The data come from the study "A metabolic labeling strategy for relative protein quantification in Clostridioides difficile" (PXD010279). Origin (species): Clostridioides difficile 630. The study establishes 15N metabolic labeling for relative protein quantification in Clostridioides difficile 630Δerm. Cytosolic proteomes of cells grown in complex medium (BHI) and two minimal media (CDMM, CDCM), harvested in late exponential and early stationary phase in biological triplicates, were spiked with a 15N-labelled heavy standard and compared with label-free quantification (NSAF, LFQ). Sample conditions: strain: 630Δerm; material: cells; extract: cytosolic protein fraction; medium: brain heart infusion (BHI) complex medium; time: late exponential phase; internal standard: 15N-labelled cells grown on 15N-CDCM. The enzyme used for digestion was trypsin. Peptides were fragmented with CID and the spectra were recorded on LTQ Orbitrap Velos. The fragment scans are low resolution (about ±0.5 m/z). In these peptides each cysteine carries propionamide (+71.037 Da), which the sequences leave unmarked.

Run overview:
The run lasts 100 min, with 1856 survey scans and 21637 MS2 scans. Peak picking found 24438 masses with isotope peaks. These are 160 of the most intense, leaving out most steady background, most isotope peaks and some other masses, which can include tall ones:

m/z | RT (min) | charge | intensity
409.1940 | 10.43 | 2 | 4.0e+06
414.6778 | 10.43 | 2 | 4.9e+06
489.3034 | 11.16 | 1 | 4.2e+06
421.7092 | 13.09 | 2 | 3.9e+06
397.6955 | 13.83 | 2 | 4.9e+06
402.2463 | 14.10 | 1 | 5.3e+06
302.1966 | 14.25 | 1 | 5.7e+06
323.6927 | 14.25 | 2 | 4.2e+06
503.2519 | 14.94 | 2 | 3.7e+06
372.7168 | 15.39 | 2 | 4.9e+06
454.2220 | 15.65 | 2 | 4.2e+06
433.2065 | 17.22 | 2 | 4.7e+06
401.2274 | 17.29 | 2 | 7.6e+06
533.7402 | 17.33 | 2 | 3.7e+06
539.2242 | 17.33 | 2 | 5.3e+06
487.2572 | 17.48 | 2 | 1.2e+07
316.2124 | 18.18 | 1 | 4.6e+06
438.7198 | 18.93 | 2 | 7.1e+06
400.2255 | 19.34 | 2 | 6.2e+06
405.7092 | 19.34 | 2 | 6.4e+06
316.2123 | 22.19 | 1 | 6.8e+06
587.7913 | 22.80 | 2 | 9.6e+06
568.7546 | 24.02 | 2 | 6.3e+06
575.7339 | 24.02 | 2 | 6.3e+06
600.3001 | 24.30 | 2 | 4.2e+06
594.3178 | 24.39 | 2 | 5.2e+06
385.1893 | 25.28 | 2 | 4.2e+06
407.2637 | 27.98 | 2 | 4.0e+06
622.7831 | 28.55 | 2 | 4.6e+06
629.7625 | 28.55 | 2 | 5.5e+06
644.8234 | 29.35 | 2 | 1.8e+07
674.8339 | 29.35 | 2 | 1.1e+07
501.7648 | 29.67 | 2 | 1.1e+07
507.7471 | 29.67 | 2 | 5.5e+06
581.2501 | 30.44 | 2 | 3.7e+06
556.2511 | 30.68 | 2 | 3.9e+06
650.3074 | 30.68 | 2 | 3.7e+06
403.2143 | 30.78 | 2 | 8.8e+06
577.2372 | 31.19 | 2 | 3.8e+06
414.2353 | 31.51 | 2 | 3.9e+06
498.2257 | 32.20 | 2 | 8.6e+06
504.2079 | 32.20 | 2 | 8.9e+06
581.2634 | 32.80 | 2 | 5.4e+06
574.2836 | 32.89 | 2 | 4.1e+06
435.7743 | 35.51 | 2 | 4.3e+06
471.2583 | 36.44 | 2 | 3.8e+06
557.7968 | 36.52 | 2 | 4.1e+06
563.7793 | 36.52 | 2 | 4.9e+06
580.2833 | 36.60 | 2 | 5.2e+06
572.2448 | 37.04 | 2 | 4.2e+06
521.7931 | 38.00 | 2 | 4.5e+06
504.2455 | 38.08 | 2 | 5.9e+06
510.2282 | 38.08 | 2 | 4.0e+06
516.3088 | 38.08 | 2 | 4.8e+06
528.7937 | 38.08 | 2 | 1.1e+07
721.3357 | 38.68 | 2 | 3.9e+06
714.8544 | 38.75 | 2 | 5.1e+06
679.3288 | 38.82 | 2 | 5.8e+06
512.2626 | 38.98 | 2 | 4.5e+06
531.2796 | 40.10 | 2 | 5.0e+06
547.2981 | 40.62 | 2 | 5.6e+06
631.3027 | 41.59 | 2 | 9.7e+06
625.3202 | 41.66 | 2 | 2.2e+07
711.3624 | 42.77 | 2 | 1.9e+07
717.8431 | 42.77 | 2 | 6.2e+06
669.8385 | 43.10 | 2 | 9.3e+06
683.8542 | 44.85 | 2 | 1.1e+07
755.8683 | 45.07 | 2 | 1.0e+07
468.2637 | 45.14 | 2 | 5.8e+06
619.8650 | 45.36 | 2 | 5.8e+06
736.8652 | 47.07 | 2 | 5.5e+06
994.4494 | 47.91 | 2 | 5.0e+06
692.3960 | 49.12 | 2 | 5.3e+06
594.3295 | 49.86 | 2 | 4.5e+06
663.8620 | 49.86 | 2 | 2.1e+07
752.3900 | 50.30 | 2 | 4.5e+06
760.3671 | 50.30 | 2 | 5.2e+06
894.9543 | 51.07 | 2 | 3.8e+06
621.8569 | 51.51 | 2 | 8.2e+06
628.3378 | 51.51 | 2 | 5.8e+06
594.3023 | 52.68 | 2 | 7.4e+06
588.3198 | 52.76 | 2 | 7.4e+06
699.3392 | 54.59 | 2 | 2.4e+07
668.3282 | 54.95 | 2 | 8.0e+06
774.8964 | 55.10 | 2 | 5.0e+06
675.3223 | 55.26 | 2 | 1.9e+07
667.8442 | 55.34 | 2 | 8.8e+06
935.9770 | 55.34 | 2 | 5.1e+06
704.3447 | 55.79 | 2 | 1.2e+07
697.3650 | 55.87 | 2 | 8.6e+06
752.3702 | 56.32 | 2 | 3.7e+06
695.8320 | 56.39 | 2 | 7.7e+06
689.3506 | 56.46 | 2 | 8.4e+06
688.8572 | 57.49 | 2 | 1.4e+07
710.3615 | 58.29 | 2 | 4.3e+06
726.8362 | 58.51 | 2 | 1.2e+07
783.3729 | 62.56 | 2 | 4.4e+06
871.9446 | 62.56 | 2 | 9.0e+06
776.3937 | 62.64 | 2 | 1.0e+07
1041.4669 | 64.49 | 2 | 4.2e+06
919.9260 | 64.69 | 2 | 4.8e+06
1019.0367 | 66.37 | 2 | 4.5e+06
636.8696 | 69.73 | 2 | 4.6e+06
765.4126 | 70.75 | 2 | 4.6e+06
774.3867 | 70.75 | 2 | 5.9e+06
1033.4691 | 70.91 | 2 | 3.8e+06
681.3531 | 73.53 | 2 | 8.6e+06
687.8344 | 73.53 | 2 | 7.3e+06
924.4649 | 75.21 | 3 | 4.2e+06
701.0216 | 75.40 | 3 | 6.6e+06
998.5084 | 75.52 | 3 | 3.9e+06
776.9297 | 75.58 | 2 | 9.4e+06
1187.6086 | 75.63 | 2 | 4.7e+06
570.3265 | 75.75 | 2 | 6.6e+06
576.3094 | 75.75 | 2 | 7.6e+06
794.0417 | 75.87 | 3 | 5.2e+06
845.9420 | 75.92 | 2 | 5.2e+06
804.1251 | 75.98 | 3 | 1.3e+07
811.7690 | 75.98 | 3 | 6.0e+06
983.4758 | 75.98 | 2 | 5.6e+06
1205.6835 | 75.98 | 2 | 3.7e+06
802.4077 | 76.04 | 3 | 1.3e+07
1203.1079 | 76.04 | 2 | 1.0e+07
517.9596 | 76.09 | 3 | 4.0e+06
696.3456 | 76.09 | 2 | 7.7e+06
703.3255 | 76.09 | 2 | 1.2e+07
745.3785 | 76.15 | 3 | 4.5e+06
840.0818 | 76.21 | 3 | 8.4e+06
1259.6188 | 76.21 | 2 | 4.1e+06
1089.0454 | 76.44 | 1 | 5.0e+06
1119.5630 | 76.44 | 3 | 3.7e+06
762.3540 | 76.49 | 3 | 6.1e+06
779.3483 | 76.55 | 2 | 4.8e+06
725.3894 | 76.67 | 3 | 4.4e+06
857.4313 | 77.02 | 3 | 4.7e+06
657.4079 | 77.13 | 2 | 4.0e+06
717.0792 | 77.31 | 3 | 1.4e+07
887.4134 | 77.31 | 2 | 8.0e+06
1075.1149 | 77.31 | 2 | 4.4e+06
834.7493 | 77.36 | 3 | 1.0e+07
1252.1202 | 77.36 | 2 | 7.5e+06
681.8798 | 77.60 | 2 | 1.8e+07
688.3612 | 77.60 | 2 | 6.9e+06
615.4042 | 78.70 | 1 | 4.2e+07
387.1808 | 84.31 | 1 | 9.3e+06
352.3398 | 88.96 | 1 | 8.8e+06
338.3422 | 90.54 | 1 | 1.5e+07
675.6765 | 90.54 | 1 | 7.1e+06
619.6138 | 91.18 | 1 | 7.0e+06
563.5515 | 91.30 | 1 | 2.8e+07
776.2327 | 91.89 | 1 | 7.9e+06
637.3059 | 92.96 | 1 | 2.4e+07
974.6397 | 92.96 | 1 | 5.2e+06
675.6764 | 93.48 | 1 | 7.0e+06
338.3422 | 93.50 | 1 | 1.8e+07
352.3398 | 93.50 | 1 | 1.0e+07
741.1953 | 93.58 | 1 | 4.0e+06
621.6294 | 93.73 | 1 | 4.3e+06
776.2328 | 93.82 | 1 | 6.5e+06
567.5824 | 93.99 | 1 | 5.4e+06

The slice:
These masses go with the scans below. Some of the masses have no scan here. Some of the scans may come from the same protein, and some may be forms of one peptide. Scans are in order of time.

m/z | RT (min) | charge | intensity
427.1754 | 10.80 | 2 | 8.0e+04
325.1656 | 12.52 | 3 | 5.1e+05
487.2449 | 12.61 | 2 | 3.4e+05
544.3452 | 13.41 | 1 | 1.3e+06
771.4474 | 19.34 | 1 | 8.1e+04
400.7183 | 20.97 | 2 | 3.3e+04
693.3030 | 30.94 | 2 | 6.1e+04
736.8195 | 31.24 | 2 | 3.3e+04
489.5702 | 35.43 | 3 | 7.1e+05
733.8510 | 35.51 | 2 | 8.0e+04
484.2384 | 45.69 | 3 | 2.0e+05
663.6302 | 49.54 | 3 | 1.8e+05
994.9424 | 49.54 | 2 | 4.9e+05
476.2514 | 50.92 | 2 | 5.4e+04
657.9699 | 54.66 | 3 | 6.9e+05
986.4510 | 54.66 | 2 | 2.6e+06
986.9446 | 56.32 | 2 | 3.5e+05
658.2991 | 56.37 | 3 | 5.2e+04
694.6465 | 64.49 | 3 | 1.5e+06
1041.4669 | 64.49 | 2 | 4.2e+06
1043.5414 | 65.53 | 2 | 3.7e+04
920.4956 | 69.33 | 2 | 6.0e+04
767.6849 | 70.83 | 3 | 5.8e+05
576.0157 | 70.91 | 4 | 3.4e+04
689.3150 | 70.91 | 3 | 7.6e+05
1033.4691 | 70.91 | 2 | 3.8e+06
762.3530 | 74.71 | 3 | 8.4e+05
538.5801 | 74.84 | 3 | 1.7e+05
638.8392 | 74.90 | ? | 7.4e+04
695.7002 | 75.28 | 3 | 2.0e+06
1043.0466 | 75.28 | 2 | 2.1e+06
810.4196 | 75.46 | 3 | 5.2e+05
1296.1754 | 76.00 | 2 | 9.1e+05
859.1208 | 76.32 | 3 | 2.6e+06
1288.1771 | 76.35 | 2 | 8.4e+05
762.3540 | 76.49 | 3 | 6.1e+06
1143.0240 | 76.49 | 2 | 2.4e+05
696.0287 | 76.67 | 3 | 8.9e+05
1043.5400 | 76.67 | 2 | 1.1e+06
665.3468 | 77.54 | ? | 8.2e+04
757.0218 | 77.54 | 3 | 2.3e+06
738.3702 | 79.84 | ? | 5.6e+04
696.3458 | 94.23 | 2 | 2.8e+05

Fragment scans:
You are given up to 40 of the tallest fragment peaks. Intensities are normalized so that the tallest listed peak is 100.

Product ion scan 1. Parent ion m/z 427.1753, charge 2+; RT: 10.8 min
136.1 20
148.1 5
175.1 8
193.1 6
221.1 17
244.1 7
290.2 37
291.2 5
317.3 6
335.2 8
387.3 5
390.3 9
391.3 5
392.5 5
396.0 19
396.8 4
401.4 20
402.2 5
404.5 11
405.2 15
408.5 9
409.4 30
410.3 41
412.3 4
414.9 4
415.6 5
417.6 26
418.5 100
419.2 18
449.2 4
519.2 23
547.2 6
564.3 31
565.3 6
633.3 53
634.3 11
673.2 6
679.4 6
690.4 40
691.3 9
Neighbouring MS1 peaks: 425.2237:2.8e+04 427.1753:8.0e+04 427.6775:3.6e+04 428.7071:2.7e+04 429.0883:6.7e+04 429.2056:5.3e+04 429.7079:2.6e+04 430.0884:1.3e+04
Peak labels: 175.1 y1, 290.2 y2, 405.2 y3, 519.2 y4, 633.3 y5, 690.4 y6, 221.1 b2, 335.2 b3, 449.2 b4, 564.3 b5, 679.4 b6, 387.3 y3-H2O, 673.2 y6-NH3, 547.2 b5-NH3, 193.1 a2, 418.5 p-H2O++, 565.3 b5 M+1, 634.3 y5 M+1, 691.3 y6 M+1
ID: YGNNDDR
Posterior probability: 99%
Close rivals: none
From: Formate acetyltransferase (plfB, Q189V5)

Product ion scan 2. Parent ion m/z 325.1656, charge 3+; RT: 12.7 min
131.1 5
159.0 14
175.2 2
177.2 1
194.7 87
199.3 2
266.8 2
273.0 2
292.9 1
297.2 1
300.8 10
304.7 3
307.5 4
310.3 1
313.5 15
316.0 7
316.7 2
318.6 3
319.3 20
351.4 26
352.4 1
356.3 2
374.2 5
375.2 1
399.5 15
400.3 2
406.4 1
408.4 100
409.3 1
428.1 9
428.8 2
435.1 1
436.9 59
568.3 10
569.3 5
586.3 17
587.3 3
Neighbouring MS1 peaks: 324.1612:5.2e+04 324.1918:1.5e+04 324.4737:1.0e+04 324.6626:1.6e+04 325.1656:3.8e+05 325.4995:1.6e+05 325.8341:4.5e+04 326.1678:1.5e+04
Peak labels: 194.7 y3++, 300.8 y5++, 351.4 y6++, 408.4 y7++, 436.9 y8++, 159.0 b2, 374.2 b4, 586.3 b6, 568.3 b6-H2O, 131.1 a2, 428.1 y8-H2O++ or y8-NH3++, 319.3 p-H2O+++, 375.2 b4 M+1, 569.3 b6-H2O M+1, 587.3 b6 M+1
ID: TGNTPDGRR
Posterior probability: 99%
Close rivals: none
From: Formate acetyltransferase (plfB, Q189V5)

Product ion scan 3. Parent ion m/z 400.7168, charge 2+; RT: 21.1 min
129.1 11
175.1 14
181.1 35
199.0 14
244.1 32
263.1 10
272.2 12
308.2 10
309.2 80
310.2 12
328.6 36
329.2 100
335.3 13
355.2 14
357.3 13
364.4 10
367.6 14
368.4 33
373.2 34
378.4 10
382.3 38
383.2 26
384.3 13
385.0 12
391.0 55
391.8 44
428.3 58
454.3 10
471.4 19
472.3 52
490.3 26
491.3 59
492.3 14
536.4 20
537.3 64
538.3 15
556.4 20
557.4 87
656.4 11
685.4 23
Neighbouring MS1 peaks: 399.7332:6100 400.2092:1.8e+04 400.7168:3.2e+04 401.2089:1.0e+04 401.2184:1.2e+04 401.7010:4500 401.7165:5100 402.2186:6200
Peak labels: 175.1 y1, 272.2 y2, 329.2 y3, 428.3 y4, 557.4 y5, 656.4 y6, 357.3 y7++, 244.1 b3, 373.2 b4, 472.3 b5, 355.2 b4-H2O, 454.3 b5-H2O
ID: SGVQ(+0.98)VGPR
Posterior probability: 99%
Close rivals: none
From: Formate acetyltransferase (plfB, Q189V5)

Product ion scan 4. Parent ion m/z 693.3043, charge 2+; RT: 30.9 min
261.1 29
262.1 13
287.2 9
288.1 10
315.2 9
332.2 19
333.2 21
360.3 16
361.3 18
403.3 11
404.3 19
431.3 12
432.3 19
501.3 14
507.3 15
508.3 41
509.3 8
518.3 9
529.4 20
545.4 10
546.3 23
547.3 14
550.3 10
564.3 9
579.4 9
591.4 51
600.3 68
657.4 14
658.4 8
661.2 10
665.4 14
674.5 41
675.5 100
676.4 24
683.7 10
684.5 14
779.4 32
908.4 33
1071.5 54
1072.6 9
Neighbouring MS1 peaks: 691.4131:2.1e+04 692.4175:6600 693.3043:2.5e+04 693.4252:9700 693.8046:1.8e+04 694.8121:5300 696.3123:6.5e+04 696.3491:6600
Peak labels: 550.3 y4, 665.4 y5, 333.2 y5++, 779.4 y6, 908.4 y7, 1071.5 y8, 600.3 y9++, 315.2 b3, 591.4 y9-H2O++, 287.2 a3, 684.5 p-H2O++, 1072.6 y8 M+1
ID: SVQYENDDLM(+15.99)R
Posterior probability: 99%
Close rivals: none
From: Formate acetyltransferase (plfB, Q189V5)

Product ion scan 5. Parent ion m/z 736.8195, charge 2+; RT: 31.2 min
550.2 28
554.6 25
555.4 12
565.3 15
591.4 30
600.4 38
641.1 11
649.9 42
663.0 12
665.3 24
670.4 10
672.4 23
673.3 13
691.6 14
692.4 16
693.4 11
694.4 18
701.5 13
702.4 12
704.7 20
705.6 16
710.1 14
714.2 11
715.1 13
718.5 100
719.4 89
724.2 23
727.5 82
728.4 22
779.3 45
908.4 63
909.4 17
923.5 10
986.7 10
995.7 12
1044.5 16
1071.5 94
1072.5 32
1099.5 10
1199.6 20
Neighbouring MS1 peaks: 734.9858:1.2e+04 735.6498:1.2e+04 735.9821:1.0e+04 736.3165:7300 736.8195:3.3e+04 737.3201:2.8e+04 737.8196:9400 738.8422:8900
Against scan 4, the neutral mass is about 87.03 Da heavier. Recurring here: scan 4's y4, y5, y6, y7, y8 and y9++.
Peak labels: 550.2 y4, 665.3 y5, 779.3 y6, 908.4 y7, 1071.5 y8, 1199.6 y9, 600.4 y9++, 649.9 y10++, 565.3 b5, 694.4 b6, 923.5 b8, 727.5 p-H2O++, 909.4 y7 M+1, 1072.5 y8 M+1
ID: SSVQYENDDLM(+15.99)R
Posterior probability: 99%
Close rivals: none
From: Formate acetyltransferase (plfB, Q189V5)

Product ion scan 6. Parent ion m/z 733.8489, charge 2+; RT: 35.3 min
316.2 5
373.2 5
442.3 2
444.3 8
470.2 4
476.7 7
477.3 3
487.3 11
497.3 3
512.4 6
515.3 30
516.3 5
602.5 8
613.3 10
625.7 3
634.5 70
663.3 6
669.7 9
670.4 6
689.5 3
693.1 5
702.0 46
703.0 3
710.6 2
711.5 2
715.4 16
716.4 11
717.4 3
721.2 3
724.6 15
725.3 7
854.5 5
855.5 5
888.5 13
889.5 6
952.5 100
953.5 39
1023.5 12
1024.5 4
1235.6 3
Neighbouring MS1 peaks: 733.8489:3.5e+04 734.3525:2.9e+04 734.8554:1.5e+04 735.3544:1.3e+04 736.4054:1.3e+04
Peak labels: 516.3 y4, 613.3 y5, 952.5 y9, 476.7 y9++, 1023.5 y10, 512.4 y10++, 634.5 y12++, 669.7 y13++, 444.3 b5, 515.3 b6, 854.5 b10, 1235.6 b13, 497.3 b6-H2O, 487.3 a6, 953.5 y9 M+1, 1024.5 y10 M+1
ID: AGAPFAPGANPM(+15.99)HGR
Posterior probability: 98%
Close rivals: none
From: Formate acetyltransferase (plfB, Q189V5)

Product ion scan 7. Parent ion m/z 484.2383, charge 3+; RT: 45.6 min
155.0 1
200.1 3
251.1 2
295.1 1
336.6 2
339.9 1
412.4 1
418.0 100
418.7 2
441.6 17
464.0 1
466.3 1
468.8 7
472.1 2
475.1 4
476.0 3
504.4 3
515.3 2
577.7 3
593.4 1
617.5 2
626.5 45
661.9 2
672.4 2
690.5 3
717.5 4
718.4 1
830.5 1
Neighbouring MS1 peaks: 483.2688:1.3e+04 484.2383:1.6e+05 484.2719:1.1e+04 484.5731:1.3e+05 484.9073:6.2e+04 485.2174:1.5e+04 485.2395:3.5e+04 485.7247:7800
Relative to scan 6, this peptide measures about 15.99 Da lighter. Moved by the same mass, divided by the ion's charge: that scan's y9++ to 468.8, y10++ to 504.4, y12++ to 626.5, y13++ to 661.9.
Peak labels: 468.8 y9++, 504.4 y10++, 577.7 y11++, 626.5 y12++, 418.0 y12+++, 661.9 y13++, 441.6 y13+++, 690.5 y14++, 200.1 b3
ID: AGAPFAPGANPMHGR
Posterior probability: 99%
Close rivals: none
From: Formate acetyltransferase (plfB, Q189V5)

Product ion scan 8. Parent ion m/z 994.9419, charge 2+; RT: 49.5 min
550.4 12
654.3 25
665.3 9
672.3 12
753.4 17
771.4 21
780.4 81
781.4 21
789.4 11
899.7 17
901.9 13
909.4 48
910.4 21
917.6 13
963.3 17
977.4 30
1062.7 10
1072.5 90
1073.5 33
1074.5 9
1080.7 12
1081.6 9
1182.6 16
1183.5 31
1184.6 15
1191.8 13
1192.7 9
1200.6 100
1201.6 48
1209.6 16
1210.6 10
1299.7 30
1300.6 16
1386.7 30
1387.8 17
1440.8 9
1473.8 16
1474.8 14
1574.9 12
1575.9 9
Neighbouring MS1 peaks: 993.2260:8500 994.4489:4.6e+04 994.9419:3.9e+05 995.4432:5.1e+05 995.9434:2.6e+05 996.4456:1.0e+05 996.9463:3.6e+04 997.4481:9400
Compared with scan 4, the neutral mass is about 603.28 Da heavier. Recurring here: that scan's y4 and y5. Moved by the same mass, divided by the ion's charge: that scan's y9++ to 901.9 (y15++ here).
Peak labels: 550.4 y4, 665.3 y5, 780.4 y6, 909.4 y7, 1072.5 y8, 1200.6 y9, 1299.7 y10, 1386.7 y11, 1473.8 y12, 1574.9 y13, 901.9 y15++, 789.4 b8, 917.6 b9, 1080.7 b10, 1209.6 b11, 1182.6 y9-H2O, 1183.5 y9-NH3, 771.4 b8-H2O, 1062.7 b10-H2O, 781.4 y6 M+1, 910.4 y7 M+1, 1073.5 y8 M+1, 1081.6 b10 M+1, 1184.6 y9-NH3 M+1, 1201.6 y9 M+1, 1210.6 b11 M+1, 1300.6 y10 M+1, 1387.8 y11 M+1, 1474.8 y12 M+1, 1575.9 y13 M+1
ID: VSIDTSSVQYEN(+0.98)DDLM(+15.99)R
Posterior probability: 98%
Close rivals: none
From: Formate acetyltransferase (plfB, Q189V5)

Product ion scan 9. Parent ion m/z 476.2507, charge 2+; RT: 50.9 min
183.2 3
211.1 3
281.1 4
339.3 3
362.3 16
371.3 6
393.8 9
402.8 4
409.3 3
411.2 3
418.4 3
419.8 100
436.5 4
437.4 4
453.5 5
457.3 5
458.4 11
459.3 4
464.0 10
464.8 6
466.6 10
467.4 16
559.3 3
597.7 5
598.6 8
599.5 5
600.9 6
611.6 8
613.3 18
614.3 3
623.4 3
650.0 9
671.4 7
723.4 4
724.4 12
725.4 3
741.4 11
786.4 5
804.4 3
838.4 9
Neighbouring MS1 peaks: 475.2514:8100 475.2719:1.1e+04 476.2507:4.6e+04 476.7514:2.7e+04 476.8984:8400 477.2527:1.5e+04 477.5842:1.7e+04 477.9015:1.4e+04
Peak labels: 281.1 y2, 409.3 y3, 613.3 y5, 741.4 y6, 371.3 y6++, 838.4 y7, 419.8 y7++, 211.1 b2, 339.3 b3, 671.4 b6, 786.4 b7, 393.8 b7++, 723.4 y6-H2O, 724.4 y6-NH3, 362.3 y6-H2O++, 183.2 a2, 467.4 p-H2O++, 614.3 y5 M+1, 725.4 y6-NH3 M+1
ID: LPQGFKDF
Posterior probability: 99%
Close rivals: none
From: Formate acetyltransferase (plfB, Q189V5)

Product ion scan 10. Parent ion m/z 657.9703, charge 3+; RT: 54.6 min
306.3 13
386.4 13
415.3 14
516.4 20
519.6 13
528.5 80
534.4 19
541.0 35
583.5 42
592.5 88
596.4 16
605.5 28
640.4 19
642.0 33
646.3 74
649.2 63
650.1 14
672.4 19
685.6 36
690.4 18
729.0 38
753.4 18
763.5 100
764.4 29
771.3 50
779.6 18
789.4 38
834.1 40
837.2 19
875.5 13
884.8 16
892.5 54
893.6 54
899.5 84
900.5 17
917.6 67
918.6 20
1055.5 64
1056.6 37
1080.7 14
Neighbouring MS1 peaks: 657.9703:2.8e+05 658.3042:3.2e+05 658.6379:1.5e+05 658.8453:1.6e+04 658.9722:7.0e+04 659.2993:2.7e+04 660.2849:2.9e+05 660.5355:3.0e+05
Relative to scan 8, the neutral mass is about 16.98 Da lighter. Recurring here: scan 8's b8, b9 and b10. Shifted by that mass, divided by the ion's charge: scan 8's y6 to 763.5, y7 to 892.5, y8 to 1055.5, y15++ to 893.6.
Peak labels: 306.3 y2, 534.4 y4, 763.5 y6, 892.5 y7, 1055.5 y8, 528.5 y8++, 592.5 y9++, 642.0 y10++, 685.6 y11++, 729.0 y12++, 779.6 y13++, 837.2 y14++, 893.6 y15++, 415.3 b4, 516.4 b5, 690.4 b7, 789.4 b8, 917.6 b9, 1080.7 b10, 541.0 b10++, 605.5 b11++, 834.1 b15++, 899.5 b16++, 875.5 y7-NH3, 672.4 b7-H2O, 386.4 b8-H2O++, 596.4 b11-H2O++, 764.4 y6 M+1, 918.6 b9 M+1, 1056.6 y8 M+1
ID: VSIDTSSVQYENDDLMR
Posterior probability: 99%
Close rivals: none
From: Formate acetyltransferase (plfB, Q189V5)

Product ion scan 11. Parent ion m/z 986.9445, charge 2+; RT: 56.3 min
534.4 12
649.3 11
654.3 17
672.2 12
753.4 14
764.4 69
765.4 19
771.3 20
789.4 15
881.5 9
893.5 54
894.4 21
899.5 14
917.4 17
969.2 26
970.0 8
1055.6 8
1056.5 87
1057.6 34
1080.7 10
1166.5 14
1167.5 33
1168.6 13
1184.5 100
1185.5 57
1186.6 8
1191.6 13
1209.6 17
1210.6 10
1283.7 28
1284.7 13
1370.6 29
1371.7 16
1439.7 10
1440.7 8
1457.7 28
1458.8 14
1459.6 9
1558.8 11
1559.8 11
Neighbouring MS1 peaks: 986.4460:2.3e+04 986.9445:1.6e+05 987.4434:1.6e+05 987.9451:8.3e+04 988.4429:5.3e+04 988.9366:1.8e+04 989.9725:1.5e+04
Compared with scan 10, this peptide measures about 0.99 Da heavier. Recurring here: that scan's b8, b9 and y4.
Peak labels: 534.4 y4, 649.3 y5, 764.4 y6, 893.5 y7, 1056.5 y8, 1184.5 y9, 1283.7 y10, 1370.6 y11, 1457.7 y12, 1558.8 y13, 789.4 b8, 917.4 b9, 1209.6 b11, 1439.7 b13, 1166.5 y9-H2O, 1167.5 y9-NH3, 899.5 b9-H2O, 1191.6 b11-H2O, 765.4 y6 M+1, 894.4 y7 M+1, 1057.6 y8 M+1, 1168.6 y9-NH3 M+1, 1185.5 y9 M+1, 1210.6 b11 M+1, 1284.7 y10 M+1, 1371.7 y11 M+1, 1440.7 b13 M+1, 1458.8 y12 M+1, 1559.8 y13 M+1
ID: VSIDTSSVQYEN(+0.98)DDLMR
Posterior probability: 98%
Close rivals: none
From: Formate acetyltransferase (plfB, Q189V5)

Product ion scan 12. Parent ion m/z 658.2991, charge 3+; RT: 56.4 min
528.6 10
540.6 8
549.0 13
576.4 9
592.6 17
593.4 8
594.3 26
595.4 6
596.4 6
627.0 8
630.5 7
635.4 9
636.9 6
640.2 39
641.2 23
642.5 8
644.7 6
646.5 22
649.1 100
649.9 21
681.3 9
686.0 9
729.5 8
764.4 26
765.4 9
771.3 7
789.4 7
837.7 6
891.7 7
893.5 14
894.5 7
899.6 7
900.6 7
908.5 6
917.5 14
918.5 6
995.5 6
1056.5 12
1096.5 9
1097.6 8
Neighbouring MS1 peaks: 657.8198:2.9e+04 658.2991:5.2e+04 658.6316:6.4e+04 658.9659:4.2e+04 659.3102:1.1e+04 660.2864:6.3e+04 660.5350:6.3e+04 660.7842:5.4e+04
The same neutral mass as scan 11, at another charge and at about the same time. The peaks in common include that scan's b8, b9, y5, y6, y7 and y8.
Peak labels: 649.1 y5, 764.4 y6, 893.5 y7, 1056.5 y8, 642.5 y10++, 686.0 y11++, 729.5 y12++, 789.4 b8, 917.5 b9, 596.4 b11-H2O++, 649.9 y5 M+1, 765.4 y6 M+1, 894.5 y7 M+1, 918.5 b9 M+1
ID: VSIDTSSVQYEN(+0.98)DDLMR
Posterior probability: 95%
Close rivals: none
From: Formate acetyltransferase (plfB, Q189V5)

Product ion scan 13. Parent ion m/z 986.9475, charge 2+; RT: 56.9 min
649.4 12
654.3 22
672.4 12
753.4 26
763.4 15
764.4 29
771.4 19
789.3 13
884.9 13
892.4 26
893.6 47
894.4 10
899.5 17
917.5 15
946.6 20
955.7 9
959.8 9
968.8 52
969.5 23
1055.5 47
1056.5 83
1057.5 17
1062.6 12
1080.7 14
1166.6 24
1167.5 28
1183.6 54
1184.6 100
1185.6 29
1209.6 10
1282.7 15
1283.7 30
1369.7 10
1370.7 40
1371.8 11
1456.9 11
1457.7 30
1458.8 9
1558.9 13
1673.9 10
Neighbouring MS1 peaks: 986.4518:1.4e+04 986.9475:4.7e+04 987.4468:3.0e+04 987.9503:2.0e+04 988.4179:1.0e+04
The same neutral mass as scan 12, in a different charge state. The peaks in common include scan 12's b9, y5, y6, y7 and y8.
Peak labels: 649.4 y5, 764.4 y6, 893.6 y7, 1056.5 y8, 1184.6 y9, 1283.7 y10, 1370.7 y11, 1457.7 y12, 1558.9 y13, 1673.9 y14, 917.5 b9, 1080.7 b10, 1209.6 b11, 1166.6 y9-H2O, 1167.5 y9-NH3, 672.4 b7-H2O, 899.5 b9-H2O, 1062.6 b10-H2O, 894.4 y7 M+1, 1057.5 y8 M+1, 1185.6 y9 M+1, 1371.8 y11 M+1, 1458.8 y12 M+1
ID: VSIDTSSVQYEN(+0.98)DDLMR
Posterior probability: 90%
Close rivals: VSIDTSSVQYENDDLMR at M+1 [5%]
The 1 Da shift has two readings: isotope or deamidation.
From: Formate acetyltransferase (plfB, Q189V5)

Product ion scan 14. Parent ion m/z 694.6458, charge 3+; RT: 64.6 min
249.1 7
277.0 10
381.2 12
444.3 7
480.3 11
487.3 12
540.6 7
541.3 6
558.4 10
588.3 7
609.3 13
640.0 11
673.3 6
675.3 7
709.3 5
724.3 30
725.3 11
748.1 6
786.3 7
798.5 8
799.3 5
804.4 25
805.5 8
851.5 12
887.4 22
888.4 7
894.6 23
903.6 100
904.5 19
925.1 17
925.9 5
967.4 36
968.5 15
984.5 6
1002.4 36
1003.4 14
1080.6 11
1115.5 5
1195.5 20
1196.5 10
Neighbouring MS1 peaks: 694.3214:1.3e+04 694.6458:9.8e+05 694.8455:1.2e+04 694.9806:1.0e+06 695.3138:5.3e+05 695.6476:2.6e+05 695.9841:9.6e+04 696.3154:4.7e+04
Peak labels: 381.2 y3, 480.3 y4, 609.3 y5, 724.3 y6, 887.4 y7, 444.3 y7++, 1002.4 y8, 1115.5 y9, 558.4 y9++, 640.0 y10++, 748.1 y12++, 798.5 y13++, 903.6 y15++, 277.0 b2, 487.3 b4, 588.3 b5, 675.3 b6, 804.4 b7, 967.4 b8, 1080.6 b9, 540.6 b9++, 1195.5 b10, 851.5 b14++, 925.1 b15++, 984.5 y8-H2O, 786.3 b7-H2O, 249.1 a2, 725.3 y6 M+1, 805.5 b7 M+1, 888.4 y7 M+1, 1003.4 y8 M+1, 1196.5 b10 M+1
ID: FEPITSEYLDYDEVM(+15.99)SK
Posterior probability: 99%
Close rivals: none
From: Formate acetyltransferase (plfB, Q189V5)

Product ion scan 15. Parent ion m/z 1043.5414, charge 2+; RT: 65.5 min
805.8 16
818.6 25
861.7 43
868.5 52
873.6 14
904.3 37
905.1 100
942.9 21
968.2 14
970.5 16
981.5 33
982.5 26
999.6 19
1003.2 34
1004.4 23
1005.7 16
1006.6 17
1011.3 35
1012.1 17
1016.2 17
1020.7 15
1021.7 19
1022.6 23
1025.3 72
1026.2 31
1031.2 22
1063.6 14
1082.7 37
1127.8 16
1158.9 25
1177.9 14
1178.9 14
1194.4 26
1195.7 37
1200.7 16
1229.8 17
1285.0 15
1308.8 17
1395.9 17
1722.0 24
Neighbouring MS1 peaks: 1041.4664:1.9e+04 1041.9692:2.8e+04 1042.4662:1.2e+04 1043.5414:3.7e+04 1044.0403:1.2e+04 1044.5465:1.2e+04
Peak labels: 868.5 y8, 981.5 y9, 1082.7 y10, 1195.7 y11, 1308.8 y12, 1395.9 y13, 1722.0 y16, 861.7 y16++, 942.9 y17++, 1004.4 b9, 873.6 b8-H2O, 1200.7 b11-H2O, 982.5 y9 M+1
ID: NSYPTQSILTITSN(+0.98)VVYGK
Posterior probability: 80%
Close rivals: anything else [20%]
From: Formate acetyltransferase (plfB, Q189V5), if the peptide is right

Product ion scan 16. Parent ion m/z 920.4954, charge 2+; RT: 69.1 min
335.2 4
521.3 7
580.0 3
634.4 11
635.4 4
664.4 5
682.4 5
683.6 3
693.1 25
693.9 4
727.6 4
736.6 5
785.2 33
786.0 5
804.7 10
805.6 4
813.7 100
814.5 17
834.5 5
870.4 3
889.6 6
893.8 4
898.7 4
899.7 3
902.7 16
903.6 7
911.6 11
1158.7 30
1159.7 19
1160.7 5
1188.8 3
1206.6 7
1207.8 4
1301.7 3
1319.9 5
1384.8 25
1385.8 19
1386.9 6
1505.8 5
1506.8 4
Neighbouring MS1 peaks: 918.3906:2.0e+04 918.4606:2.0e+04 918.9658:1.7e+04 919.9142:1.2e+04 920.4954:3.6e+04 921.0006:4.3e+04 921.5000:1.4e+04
Peak labels: 335.2 y3, 521.3 y4, 634.4 y5, 834.5 y7, 1158.7 y10, 580.0 y10++, 1384.8 y12, 693.1 y12++, 736.6 y13++, 785.2 y14++, 813.7 y15++, 682.4 b7, 1206.6 b12, 1319.9 b13, 1505.8 b14, 727.6 y13-H2O++, 804.7 y15-H2O++, 664.4 b7-H2O, 1188.8 b12-H2O, 1301.7 b13-H2O, 911.6 p-H2O++, 635.4 y5 M+1, 1159.7 y10 M+1, 1385.8 y12 M+1, 1506.8 b14 M+1
ID: TLGPSPEPNLTVLWSTK
Posterior probability: 99%
Close rivals: none
From: Formate acetyltransferase (plfB, Q189V5)

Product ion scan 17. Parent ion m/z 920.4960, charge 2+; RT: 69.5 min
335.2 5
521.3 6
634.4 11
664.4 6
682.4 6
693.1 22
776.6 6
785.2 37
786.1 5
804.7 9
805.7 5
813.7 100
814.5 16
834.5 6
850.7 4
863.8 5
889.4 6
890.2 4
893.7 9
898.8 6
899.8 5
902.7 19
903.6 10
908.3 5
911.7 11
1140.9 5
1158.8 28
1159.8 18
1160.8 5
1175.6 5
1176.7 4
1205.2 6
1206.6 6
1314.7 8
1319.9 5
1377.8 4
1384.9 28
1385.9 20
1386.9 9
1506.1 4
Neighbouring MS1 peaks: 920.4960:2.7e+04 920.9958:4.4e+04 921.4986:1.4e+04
Same precursor as scan 16 and at about the same time. The peaks in common include that scan's y4, y5, y7, y10, y12, y12++, y14++ and y15++.
Peak labels: 335.2 y3, 521.3 y4, 634.4 y5, 834.5 y7, 1158.8 y10, 1384.9 y12, 693.1 y12++, 785.2 y14++, 813.7 y15++, 682.4 b7, 1206.6 b12, 1319.9 b13, 1506.1 b14, 1140.9 y10-H2O, 804.7 y15-H2O++, 664.4 b7-H2O, 911.7 p-H2O++, 1159.8 y10 M+1, 1385.9 y12 M+1
ID: TLGPSPEPNLTVLWSTK
Posterior probability: 99%
Close rivals: none
From: Formate acetyltransferase (plfB, Q189V5)

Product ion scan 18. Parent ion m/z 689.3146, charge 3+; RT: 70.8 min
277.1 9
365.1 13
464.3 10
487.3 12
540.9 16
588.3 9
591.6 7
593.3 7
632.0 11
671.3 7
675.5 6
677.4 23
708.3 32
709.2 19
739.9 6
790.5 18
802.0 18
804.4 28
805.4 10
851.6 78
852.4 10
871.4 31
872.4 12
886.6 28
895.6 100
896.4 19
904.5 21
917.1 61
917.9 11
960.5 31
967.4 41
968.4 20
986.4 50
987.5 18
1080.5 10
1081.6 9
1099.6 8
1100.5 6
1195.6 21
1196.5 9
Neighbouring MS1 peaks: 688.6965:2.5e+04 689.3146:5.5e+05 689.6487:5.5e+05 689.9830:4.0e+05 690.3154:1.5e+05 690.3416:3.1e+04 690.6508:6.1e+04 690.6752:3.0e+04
Compared with scan 14, this peptide measures about 15.99 Da lighter. Recurring here: scan 14's b5, b6, b7, b8, b9, b9++, b10 and b14++. Shifted by that mass, divided by the ion's charge: scan 14's b15++ to 917.1, y3 to 365.1, y4 to 464.3, y5 to 593.3, y6 to 708.3.
Peak labels: 365.1 y3, 464.3 y4, 593.3 y5, 708.3 y6, 871.4 y7, 986.4 y8, 1099.6 y9, 632.0 y10++, 739.9 y12++, 790.5 y13++, 895.6 y15++, 277.1 b2, 487.3 b4, 588.3 b5, 675.5 b6, 804.4 b7, 967.4 b8, 1080.5 b9, 540.9 b9++, 1195.6 b10, 802.0 b13++, 851.6 b14++, 917.1 b15++, 960.5 b16++, 886.6 y15-H2O++, 709.2 y6 M+1, 805.4 b7 M+1, 872.4 y7 M+1, 968.4 b8 M+1, 987.5 y8 M+1, 1081.6 b9 M+1, 1100.5 y9 M+1, 1196.5 b10 M+1
ID: FEPITSEYLDYDEVMSK
Posterior probability: 99%
Close rivals: none
From: Formate acetyltransferase (plfB, Q189V5)

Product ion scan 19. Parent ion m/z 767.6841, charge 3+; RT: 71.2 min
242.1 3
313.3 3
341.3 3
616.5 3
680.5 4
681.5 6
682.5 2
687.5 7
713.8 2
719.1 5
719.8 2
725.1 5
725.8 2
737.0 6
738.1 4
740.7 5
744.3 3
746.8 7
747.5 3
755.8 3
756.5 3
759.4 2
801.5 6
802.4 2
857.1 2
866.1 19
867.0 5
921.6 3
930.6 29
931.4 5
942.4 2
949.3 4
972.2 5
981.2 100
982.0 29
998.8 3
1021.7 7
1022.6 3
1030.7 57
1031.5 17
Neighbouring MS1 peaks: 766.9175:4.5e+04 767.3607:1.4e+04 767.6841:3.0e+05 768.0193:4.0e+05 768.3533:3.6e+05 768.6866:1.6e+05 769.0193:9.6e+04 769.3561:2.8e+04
Peak labels: 616.5 y9++, 680.5 y10++, 737.0 y11++, 866.1 y13++, 930.6 y14++, 981.2 y15++, 1030.7 y16++, 242.1 b3, 341.3 b4, 942.4 b9
ID: AGIVTEEELQEYM(+15.99)DHFVM(+15.99)K
Posterior probability: 90%
Close rivals: none
From: Formate acetyltransferase (plfB, Q189V5)

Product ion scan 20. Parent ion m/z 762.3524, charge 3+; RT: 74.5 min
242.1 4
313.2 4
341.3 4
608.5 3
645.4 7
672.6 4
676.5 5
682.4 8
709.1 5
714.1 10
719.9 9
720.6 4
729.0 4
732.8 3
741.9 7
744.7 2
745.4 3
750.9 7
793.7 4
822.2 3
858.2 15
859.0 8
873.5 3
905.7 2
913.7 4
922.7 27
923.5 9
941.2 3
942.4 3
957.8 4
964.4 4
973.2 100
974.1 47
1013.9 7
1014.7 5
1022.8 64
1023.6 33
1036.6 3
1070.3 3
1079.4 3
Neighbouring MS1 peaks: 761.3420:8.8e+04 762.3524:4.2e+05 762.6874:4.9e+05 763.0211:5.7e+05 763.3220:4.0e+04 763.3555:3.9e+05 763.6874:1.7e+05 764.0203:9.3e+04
Compared with scan 19, this peptide measures about 16.00 Da lighter. The peaks in common include that scan's b3, b4 and b9. Shifted by that mass, divided by the ion's charge: that scan's y9++ to 608.5, y11++ to 729.0, y13++ to 858.2, y14++ to 922.7, y15++ to 973.2.
Peak labels: 608.5 y9++, 729.0 y11++, 858.2 y13++, 922.7 y14++, 973.2 y15++, 1022.8 y16++, 242.1 b3, 341.3 b4, 942.4 b9, 873.5 b15++, 714.1 y17-H2O+++ or y17-NH3+++, 719.9 y17+++ or y11-H2O++
ID: AGIVTEEELQEYMDHFVM(+15.99)K
Posterior probability: 75%
Close rivals: AGIVTEEELQEYM(+15.99)DHFVMK [25%]
The site of the modification is ambiguous.
From: Formate acetyltransferase (plfB, Q189V5)

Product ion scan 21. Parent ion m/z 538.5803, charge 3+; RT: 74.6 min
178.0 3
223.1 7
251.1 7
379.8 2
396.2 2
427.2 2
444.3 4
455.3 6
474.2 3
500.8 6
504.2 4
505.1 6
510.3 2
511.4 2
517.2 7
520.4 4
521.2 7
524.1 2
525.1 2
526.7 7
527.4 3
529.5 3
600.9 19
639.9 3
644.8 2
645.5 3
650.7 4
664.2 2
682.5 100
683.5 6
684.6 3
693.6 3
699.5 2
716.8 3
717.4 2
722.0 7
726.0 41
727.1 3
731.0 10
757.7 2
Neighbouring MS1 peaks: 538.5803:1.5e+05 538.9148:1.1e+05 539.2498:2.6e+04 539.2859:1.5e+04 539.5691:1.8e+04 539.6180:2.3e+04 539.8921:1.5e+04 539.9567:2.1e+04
Peak labels: 427.2 y3, 444.3 y7++, 500.8 y8++, 600.9 y10++, 682.5 y11++, 726.0 y12++, 251.1 b2, 396.2 b3-H2O, 223.1 a2
ID: YSYEALEM(+15.99)ALHDR
Posterior probability: 99%
Close rivals: none
From: Formate acetyltransferase (plfB, Q189V5)

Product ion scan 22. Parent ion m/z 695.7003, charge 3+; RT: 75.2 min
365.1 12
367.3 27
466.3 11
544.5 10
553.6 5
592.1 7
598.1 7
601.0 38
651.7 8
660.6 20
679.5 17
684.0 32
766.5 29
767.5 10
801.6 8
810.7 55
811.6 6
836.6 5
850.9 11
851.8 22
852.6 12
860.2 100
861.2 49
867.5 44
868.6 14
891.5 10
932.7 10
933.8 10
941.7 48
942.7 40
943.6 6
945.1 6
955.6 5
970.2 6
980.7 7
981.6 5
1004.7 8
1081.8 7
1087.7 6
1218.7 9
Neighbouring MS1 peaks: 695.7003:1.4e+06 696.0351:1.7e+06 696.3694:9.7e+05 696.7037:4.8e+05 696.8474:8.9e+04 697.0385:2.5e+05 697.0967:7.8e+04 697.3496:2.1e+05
Peak labels: 367.3 y3, 466.3 y4, 679.5 y6, 766.5 y7, 867.5 y8, 980.7 y9, 1081.8 y10, 598.1 y11++, 365.1 b3, 891.5 b8, 1004.7 b9, 553.6 b10++, 1218.7 b11, 660.6 b12++, 810.7 b15++, 860.2 b16++, 941.7 b17++, 970.2 b18++, 933.8 y17-H2O++, 1087.7 b10-H2O, 544.5 b10-H2O++, 601.0 b11-H2O++, 651.7 b12-H2O++, 801.6 b15-H2O++, 932.7 b17-H2O++, 767.5 y7 M+1, 868.6 y8 M+1, 981.6 y9 M+1
ID: NSYPTQSILTITSNVVYGK
Posterior probability: 99%
Close rivals: none
From: Formate acetyltransferase (plfB, Q189V5)

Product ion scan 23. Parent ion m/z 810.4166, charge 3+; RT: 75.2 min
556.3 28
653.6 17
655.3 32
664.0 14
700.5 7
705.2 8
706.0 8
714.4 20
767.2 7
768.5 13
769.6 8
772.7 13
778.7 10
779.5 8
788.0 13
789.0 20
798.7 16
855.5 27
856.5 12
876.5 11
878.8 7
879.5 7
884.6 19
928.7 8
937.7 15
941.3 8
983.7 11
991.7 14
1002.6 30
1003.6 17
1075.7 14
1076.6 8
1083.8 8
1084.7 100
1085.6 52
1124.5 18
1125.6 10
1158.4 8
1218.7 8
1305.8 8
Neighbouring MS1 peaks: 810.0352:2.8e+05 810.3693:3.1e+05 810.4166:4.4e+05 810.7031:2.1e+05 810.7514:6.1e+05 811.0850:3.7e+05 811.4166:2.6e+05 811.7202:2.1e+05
Peak labels: 556.3 y6, 655.3 y7, 768.5 y8, 855.5 y9, 1002.6 y10, 1218.7 y12, 1305.8 y13, 653.6 y13++, 772.7 y22+++, 1124.5 b10, 664.0 b12++, 714.4 b13++, 788.0 b14++, 937.7 b17++, 769.6 y8 M+1, 856.5 y9 M+1, 1003.6 y10 M+1, 1125.6 b10 M+1
ID: LPYEHAQDGISN(+0.98)TFSIVPAALGK
Posterior probability: 85%
Close rivals: anything else [15%]
From: Formate acetyltransferase (plfB, Q189V5)

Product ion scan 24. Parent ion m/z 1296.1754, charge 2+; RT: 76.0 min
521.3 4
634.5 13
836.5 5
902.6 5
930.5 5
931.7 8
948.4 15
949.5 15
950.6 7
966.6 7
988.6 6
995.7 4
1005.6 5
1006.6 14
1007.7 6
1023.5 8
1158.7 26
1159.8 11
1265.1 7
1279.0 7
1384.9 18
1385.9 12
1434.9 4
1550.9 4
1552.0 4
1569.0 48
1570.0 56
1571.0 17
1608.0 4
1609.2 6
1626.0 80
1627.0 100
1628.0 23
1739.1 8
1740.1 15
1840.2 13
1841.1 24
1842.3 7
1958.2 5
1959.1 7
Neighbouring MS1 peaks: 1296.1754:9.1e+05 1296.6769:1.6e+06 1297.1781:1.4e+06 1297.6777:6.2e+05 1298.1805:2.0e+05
Against scan 17, the neutral mass is about 751.36 Da heavier. The peaks in common include that scan's y4, y5, y10 and y12. Moved by the same mass: that scan's b12 to 1958.2 (b18 here).
Peak labels: 521.3 y4, 634.5 y5, 1158.7 y10, 1384.9 y12, 1569.0 y14, 1626.0 y15, 1739.1 y16, 1840.2 y17, 966.6 b8, 1023.5 b9, 1958.2 b18, 930.5 y8-NH3, 1550.9 y14-H2O, 1608.0 y15-H2O, 836.5 b7-NH3, 948.4 b8-H2O, 949.5 b8-NH3, 1005.6 b9-H2O, 1006.6 b9-NH3, 1627.0 b15-H2O, 1740.1 b16-H2O, 1841.1 b17-H2O, 995.7 a9, 950.6 b8-NH3 M+1, 1007.7 b9-NH3 M+1, 1159.8 y10 M+1, 1385.9 y12 M+1, 1570.0 y14 M+1, 1842.3 b17-H2O M+1
ID: M(+15.99)LNTLYTLGPSPEPNLTVLWSTK
Posterior probability: 90%
Close rivals: none
From: Formate acetyltransferase (plfB, Q189V5)

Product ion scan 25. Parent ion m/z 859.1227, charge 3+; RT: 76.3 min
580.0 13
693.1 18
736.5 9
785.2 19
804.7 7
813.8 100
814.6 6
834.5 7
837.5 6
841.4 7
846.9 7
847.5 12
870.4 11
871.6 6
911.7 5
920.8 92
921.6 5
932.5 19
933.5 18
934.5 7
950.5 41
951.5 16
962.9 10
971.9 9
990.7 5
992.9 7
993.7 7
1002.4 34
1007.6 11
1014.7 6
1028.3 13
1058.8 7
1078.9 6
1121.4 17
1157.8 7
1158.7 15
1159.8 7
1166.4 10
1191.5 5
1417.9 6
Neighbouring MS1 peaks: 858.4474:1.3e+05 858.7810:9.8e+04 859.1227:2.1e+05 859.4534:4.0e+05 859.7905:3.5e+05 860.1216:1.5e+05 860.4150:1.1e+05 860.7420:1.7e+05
Relative to scan 24, this peptide measures about 15.99 Da lighter. Recurring here: scan 24's y10. Moved by the same mass: scan 24's b8 to 950.5, b9 to 1007.6.
Peak labels: 834.5 y7, 1158.7 y10, 580.0 y10++, 693.1 y12++, 785.2 y14++, 813.8 y15++, 870.4 y16++, 920.8 y17++, 1002.4 y18++, 1058.8 y19++, 1166.4 y21++, 837.5 b7, 950.5 b8, 1007.6 b9, 1191.5 b11, 1417.9 b13, 971.9 b18++, 1028.3 b19++, 1121.4 b20++, 911.7 y17-H2O++, 932.5 b8-H2O, 990.7 b9-NH3, 736.5 b6 or y13++, 951.5 b8 M+1, 1159.8 y10 M+1
ID: MLNTLYTLGPSPEPNLTVLWSTK
Posterior probability: 90%
Close rivals: none
From: Formate acetyltransferase (plfB, Q189V5)

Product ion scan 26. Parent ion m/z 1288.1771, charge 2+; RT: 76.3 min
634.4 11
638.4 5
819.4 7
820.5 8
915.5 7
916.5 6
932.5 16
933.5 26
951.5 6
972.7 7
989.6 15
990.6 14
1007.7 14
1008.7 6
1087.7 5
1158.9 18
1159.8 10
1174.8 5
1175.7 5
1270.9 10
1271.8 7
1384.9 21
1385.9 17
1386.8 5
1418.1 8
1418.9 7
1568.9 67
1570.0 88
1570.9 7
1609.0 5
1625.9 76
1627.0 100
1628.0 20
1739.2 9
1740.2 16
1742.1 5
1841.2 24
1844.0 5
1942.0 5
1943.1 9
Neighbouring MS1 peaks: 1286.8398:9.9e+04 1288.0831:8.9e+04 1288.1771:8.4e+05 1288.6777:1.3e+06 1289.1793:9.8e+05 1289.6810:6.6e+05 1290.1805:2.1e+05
Relative to scan 24, this peptide measures about 16.00 Da lighter. The peaks in common include scan 24's y5, y10, y12, y14, y15 and y16. Shifted by that mass: scan 24's b9 to 1007.7, b18 to 1942.0.
Peak labels: 634.4 y5, 1158.9 y10, 1384.9 y12, 1568.9 y14, 1625.9 y15, 1739.2 y16, 1007.7 b9, 1742.1 b16, 1942.0 b18, 1609.0 y15-NH3, 819.4 b7-H2O, 820.5 b7-NH3, 932.5 b8-H2O, 933.5 b8-NH3, 989.6 b9-H2O, 1087.7 b10-NH3, 1174.8 b11-NH3, 1270.9 b12-H2O or y11-NH3, 1008.7 b9 M+1, 1159.8 y10 M+1, 1385.9 y12 M+1
ID: MLNTLYTLGPSPEPNLTVLWSTK
Posterior probability: 90%
Close rivals: none
From: Formate acetyltransferase (plfB, Q189V5)

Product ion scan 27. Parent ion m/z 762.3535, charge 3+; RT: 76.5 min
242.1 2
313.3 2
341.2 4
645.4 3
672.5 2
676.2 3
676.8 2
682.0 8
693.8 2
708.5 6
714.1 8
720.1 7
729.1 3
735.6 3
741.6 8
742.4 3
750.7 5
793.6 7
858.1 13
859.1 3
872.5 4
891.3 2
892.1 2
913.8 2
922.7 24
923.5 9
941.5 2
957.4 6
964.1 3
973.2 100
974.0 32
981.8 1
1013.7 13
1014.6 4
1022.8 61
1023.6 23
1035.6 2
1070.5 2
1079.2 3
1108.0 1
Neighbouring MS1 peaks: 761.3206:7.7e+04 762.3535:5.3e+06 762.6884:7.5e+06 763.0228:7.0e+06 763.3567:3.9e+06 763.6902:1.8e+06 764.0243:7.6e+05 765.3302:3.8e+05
Against scan 19, this peptide measures about 15.99 Da lighter. Shared peaks include scan 19's b3 and b4. Shifted by that mass, divided by the ion's charge: that scan's y11++ to 729.1, y13++ to 858.1, y14++ to 922.7, y15++ to 973.2, y16++ to 1022.8.
Peak labels: 729.1 y11++, 793.6 y12++, 858.1 y13++, 922.7 y14++, 973.2 y15++, 1022.8 y16++, 1079.2 y17++, 242.1 b3, 341.2 b4, 1070.5 b10, 1013.7 y16-H2O++, 313.3 a4, 714.1 y17-H2O+++ or y17-NH3+++
ID: AGIVTEEELQEYMDHFVM(+15.99)K
Posterior probability: 55%
Close rivals: AGIVTEEELQEYM(+15.99)DHFVMK [45%]
The site of the modification is ambiguous.
From: Formate acetyltransferase (plfB, Q189V5)

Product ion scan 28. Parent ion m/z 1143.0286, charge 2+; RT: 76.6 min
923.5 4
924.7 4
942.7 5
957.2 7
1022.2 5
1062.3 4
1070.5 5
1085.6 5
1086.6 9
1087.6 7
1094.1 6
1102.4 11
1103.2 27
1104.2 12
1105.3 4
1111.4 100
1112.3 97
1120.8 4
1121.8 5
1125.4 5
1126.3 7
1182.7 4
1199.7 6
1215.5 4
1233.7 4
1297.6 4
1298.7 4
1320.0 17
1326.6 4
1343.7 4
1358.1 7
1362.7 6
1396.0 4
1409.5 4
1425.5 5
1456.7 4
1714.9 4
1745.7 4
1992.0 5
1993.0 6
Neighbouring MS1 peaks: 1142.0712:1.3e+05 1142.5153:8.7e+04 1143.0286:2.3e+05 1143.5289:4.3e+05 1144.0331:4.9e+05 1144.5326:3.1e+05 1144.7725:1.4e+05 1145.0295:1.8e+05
Peak labels: 923.5 y7, 1086.6 y8, 1215.5 y9, 1343.7 y10, 1456.7 y11, 1714.9 y13, 942.7 b9, 1199.7 b11, 1362.7 b12, 1745.7 b15, 1992.0 b17, 1326.6 y10-NH3, 1182.7 b11-NH3, 1087.6 y8 M+1, 1993.0 b17 M+1
ID: AGIVTEEELQEYMDHFVM(+15.99)K
Posterior probability: 80%
Close rivals: AGIVTEEELQEYM(+15.99)DHFVMK [5%]
The site of the modification is ambiguous.
From: Formate acetyltransferase (plfB, Q189V5)

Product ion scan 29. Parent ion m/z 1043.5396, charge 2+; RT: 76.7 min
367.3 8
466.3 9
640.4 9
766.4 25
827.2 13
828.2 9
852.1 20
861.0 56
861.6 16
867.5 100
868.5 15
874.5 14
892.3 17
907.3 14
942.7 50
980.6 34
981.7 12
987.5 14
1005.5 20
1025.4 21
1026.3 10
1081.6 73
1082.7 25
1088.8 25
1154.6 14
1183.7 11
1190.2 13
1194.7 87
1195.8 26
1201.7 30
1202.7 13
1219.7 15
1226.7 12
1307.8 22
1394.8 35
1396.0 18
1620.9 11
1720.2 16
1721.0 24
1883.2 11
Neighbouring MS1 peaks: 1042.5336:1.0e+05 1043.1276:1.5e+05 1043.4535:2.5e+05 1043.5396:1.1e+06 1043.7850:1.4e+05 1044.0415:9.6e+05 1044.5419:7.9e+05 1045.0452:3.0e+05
Against scan 22, this peptide measures about 0.99 Da heavier. Shared peaks include that scan's y3, y4, y7, y8, y9 and y10.
Peak labels: 367.3 y3, 466.3 y4, 766.4 y7, 867.5 y8, 980.6 y9, 1081.6 y10, 1194.7 y11, 1307.8 y12, 1394.8 y13, 1721.0 y16, 861.0 y16++, 942.7 y17++, 892.3 b8, 1005.5 b9, 1219.7 b11, 1620.9 b15, 852.1 y16-H2O++, 874.5 b8-H2O, 987.5 b9-H2O, 1201.7 b11-H2O, 868.5 y8 M+1, 981.7 y9 M+1, 1082.7 y10 M+1, 1195.8 y11 M+1, 1396.0 y13 M+1
ID: N(+0.98)SYPTQSILTITSNVVYGK
Posterior probability: 95%
Close rivals: none
From: Formate acetyltransferase (plfB, Q189V5)

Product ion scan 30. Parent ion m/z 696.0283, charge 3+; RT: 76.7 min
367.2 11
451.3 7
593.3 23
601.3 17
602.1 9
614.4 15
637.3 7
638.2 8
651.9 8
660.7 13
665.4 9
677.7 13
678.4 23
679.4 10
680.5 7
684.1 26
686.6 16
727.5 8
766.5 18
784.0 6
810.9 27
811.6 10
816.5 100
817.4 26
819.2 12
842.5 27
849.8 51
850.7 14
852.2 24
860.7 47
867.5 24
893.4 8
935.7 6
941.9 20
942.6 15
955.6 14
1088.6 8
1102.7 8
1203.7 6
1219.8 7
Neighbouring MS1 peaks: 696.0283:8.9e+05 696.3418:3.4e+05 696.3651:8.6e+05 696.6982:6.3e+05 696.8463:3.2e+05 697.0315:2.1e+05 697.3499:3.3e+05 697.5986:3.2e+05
Same neutral mass as scan 29, at another charge and at about the same time. Recurring here: scan 29's b11, y3, y7 and y8.
Peak labels: 367.2 y3, 766.5 y7, 867.5 y8, 1219.8 b11, 810.9 b15++, 860.7 b16++, 941.9 b17++, 1088.6 b10-H2O, 651.9 b12-H2O++
ID: N(+0.98)SYPTQSILTITSNVVYGK
Posterior probability: 75%
Close rivals: NSYPTQ(+0.98)SILTITSNVVYGK [5%]; anything else [20%]
The site of the modification is ambiguous.
From: Formate acetyltransferase (plfB, Q189V5)

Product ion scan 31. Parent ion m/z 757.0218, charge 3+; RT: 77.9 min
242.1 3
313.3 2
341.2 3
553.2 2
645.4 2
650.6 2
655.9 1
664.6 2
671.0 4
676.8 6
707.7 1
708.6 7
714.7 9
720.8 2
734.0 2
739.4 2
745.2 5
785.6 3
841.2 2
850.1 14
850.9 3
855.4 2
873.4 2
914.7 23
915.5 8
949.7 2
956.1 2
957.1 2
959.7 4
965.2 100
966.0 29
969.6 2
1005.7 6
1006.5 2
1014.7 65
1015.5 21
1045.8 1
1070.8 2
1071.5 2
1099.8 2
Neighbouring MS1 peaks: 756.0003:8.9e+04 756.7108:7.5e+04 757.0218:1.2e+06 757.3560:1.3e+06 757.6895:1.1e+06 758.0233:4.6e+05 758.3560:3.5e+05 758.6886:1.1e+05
Relative to scan 19, this peptide measures about 31.99 Da lighter. Recurring here: scan 19's b3 and b4. Shifted by that mass, divided by the ion's charge: scan 19's y10++ to 664.6, y11++ to 720.8, y13++ to 850.1, y14++ to 914.7, y15++ to 965.2.
Peak labels: 664.6 y10++, 720.8 y11++, 785.6 y12++, 850.1 y13++, 914.7 y14++, 965.2 y15++, 1014.7 y16++, 676.8 y16+++, 1071.5 y17++, 714.7 y17+++, 1099.8 y18++, 242.1 b3, 341.2 b4, 1005.7 y16-H2O++
ID: AGIVTEEELQEYMDHFVMK
Posterior probability: 99%
Close rivals: none
From: Formate acetyltransferase (plfB, Q189V5)

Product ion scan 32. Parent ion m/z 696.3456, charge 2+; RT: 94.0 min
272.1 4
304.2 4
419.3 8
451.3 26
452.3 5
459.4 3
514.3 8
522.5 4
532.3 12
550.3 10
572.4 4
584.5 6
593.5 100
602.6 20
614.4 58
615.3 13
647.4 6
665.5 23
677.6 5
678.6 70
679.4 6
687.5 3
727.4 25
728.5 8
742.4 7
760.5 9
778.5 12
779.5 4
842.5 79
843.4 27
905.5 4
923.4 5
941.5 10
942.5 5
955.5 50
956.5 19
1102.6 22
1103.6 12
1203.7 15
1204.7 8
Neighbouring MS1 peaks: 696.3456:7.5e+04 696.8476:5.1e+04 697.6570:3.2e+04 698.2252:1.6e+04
Peak labels: 304.2 y2, 451.3 y3, 614.4 y4, 727.4 y5, 842.5 y6, 955.5 y7, 1102.6 y8, 1203.7 y9, 602.6 y9++, 550.3 b5, 665.5 b6, 778.5 b7, 941.5 b8, 593.5 y9-H2O++, 272.1 b3-H2O, 419.3 b4-H2O, 532.3 b5-H2O, 647.4 b6-H2O, 760.5 b7-H2O, 923.4 b8-H2O, 687.5 p-H2O++, 452.3 y3 M+1, 615.3 y4 M+1, 728.5 y5 M+1, 779.5 b7 M+1, 843.4 y6 M+1, 942.5 b8 M+1, 956.5 y7 M+1, 1103.6 y8 M+1, 1204.7 y9 M+1
ID: TSTFLDIYFER
Posterior probability: 99%
Close rivals: none
From: Formate acetyltransferase (plfB, Q189V5)

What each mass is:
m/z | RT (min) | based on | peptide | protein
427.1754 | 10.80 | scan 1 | YGNNDDR | plfB
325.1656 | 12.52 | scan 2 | TGNTPDGRR | plfB
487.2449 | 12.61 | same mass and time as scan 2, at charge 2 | TGNTPDGRR | plfB
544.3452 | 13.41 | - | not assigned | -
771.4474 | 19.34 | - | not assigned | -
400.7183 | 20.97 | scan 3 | SGVQ(+0.98)VGPR | plfB
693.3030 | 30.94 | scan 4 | SVQYENDDLM(+15.99)R | plfB
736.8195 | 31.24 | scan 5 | SSVQYENDDLM(+15.99)R | plfB
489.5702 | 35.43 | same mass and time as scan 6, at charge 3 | AGAPFAPGANPM(+15.99)HGR | plfB
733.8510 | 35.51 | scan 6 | AGAPFAPGANPM(+15.99)HGR | plfB
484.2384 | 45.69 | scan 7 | AGAPFAPGANPMHGR | plfB
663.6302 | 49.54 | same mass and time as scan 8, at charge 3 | VSIDTSSVQYEN(+0.98)DDLM(+15.99)R | plfB
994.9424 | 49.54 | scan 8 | VSIDTSSVQYEN(+0.98)DDLM(+15.99)R | plfB
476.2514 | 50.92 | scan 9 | LPQGFKDF | plfB
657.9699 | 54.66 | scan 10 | VSIDTSSVQYENDDLMR | plfB
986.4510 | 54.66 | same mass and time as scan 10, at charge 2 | VSIDTSSVQYENDDLMR | plfB
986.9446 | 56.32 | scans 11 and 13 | VSIDTSSVQYEN(+0.98)DDLMR | plfB
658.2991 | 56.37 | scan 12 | VSIDTSSVQYEN(+0.98)DDLMR | plfB
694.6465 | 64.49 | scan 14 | FEPITSEYLDYDEVM(+15.99)SK | plfB
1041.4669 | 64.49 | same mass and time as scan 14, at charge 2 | FEPITSEYLDYDEVM(+15.99)SK | plfB
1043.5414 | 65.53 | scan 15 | NSYPTQSILTITSN(+0.98)VVYGK (uncertain) | plfB, if the peptide is right
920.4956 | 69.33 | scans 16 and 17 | TLGPSPEPNLTVLWSTK | plfB
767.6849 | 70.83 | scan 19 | AGIVTEEELQEYM(+15.99)DHFVM(+15.99)K | plfB
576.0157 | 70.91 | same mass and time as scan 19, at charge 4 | AGIVTEEELQEYM(+15.99)DHFVM(+15.99)K | plfB
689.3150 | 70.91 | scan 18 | FEPITSEYLDYDEVMSK | plfB
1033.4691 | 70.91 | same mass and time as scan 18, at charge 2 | FEPITSEYLDYDEVMSK | plfB
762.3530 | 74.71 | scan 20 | AGIVTEEELQEYMDHFVM(+15.99)K (site uncertain) | plfB
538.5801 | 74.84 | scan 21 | YSYEALEM(+15.99)ALHDR | plfB
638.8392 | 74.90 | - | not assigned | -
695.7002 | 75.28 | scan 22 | NSYPTQSILTITSNVVYGK | plfB
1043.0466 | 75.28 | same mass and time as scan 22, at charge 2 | NSYPTQSILTITSNVVYGK | plfB
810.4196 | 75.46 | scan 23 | LPYEHAQDGISN(+0.98)TFSIVPAALGK | plfB
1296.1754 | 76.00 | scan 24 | M(+15.99)LNTLYTLGPSPEPNLTVLWSTK | plfB
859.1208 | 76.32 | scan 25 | MLNTLYTLGPSPEPNLTVLWSTK | plfB
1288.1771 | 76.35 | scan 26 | MLNTLYTLGPSPEPNLTVLWSTK | plfB
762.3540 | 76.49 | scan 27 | AGIVTEEELQEYMDHFVM(+15.99)K (site uncertain) | plfB
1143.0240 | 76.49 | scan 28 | AGIVTEEELQEYMDHFVM(+15.99)K (site uncertain) | plfB
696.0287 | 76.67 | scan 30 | N(+0.98)SYPTQSILTITSNVVYGK (site uncertain) | plfB
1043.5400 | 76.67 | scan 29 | N(+0.98)SYPTQSILTITSNVVYGK | plfB
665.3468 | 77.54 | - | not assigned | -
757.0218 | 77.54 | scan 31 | AGIVTEEELQEYMDHFVMK | plfB
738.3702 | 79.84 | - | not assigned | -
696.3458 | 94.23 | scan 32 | TSTFLDIYFER | plfB

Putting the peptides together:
- Scans 1, 2, 3, 4, 5, 6, 7, 8, 9, 10, 11, 12, 13, 14, 16, 17, 18, 19, 20, 21, 22, 23, 24, 25, 26, 27, 28, 29, 30, 31 and 32: 16 peptides of Formate acetyltransferase (plfB, Q189V5). These scans cover residues 268-278, 282-300, 345-375, 379-395, 442-466, 492-504, 554-560, 584-602, 604-627 and 642-664 of its 743 residues. Scan 15 may belong here too.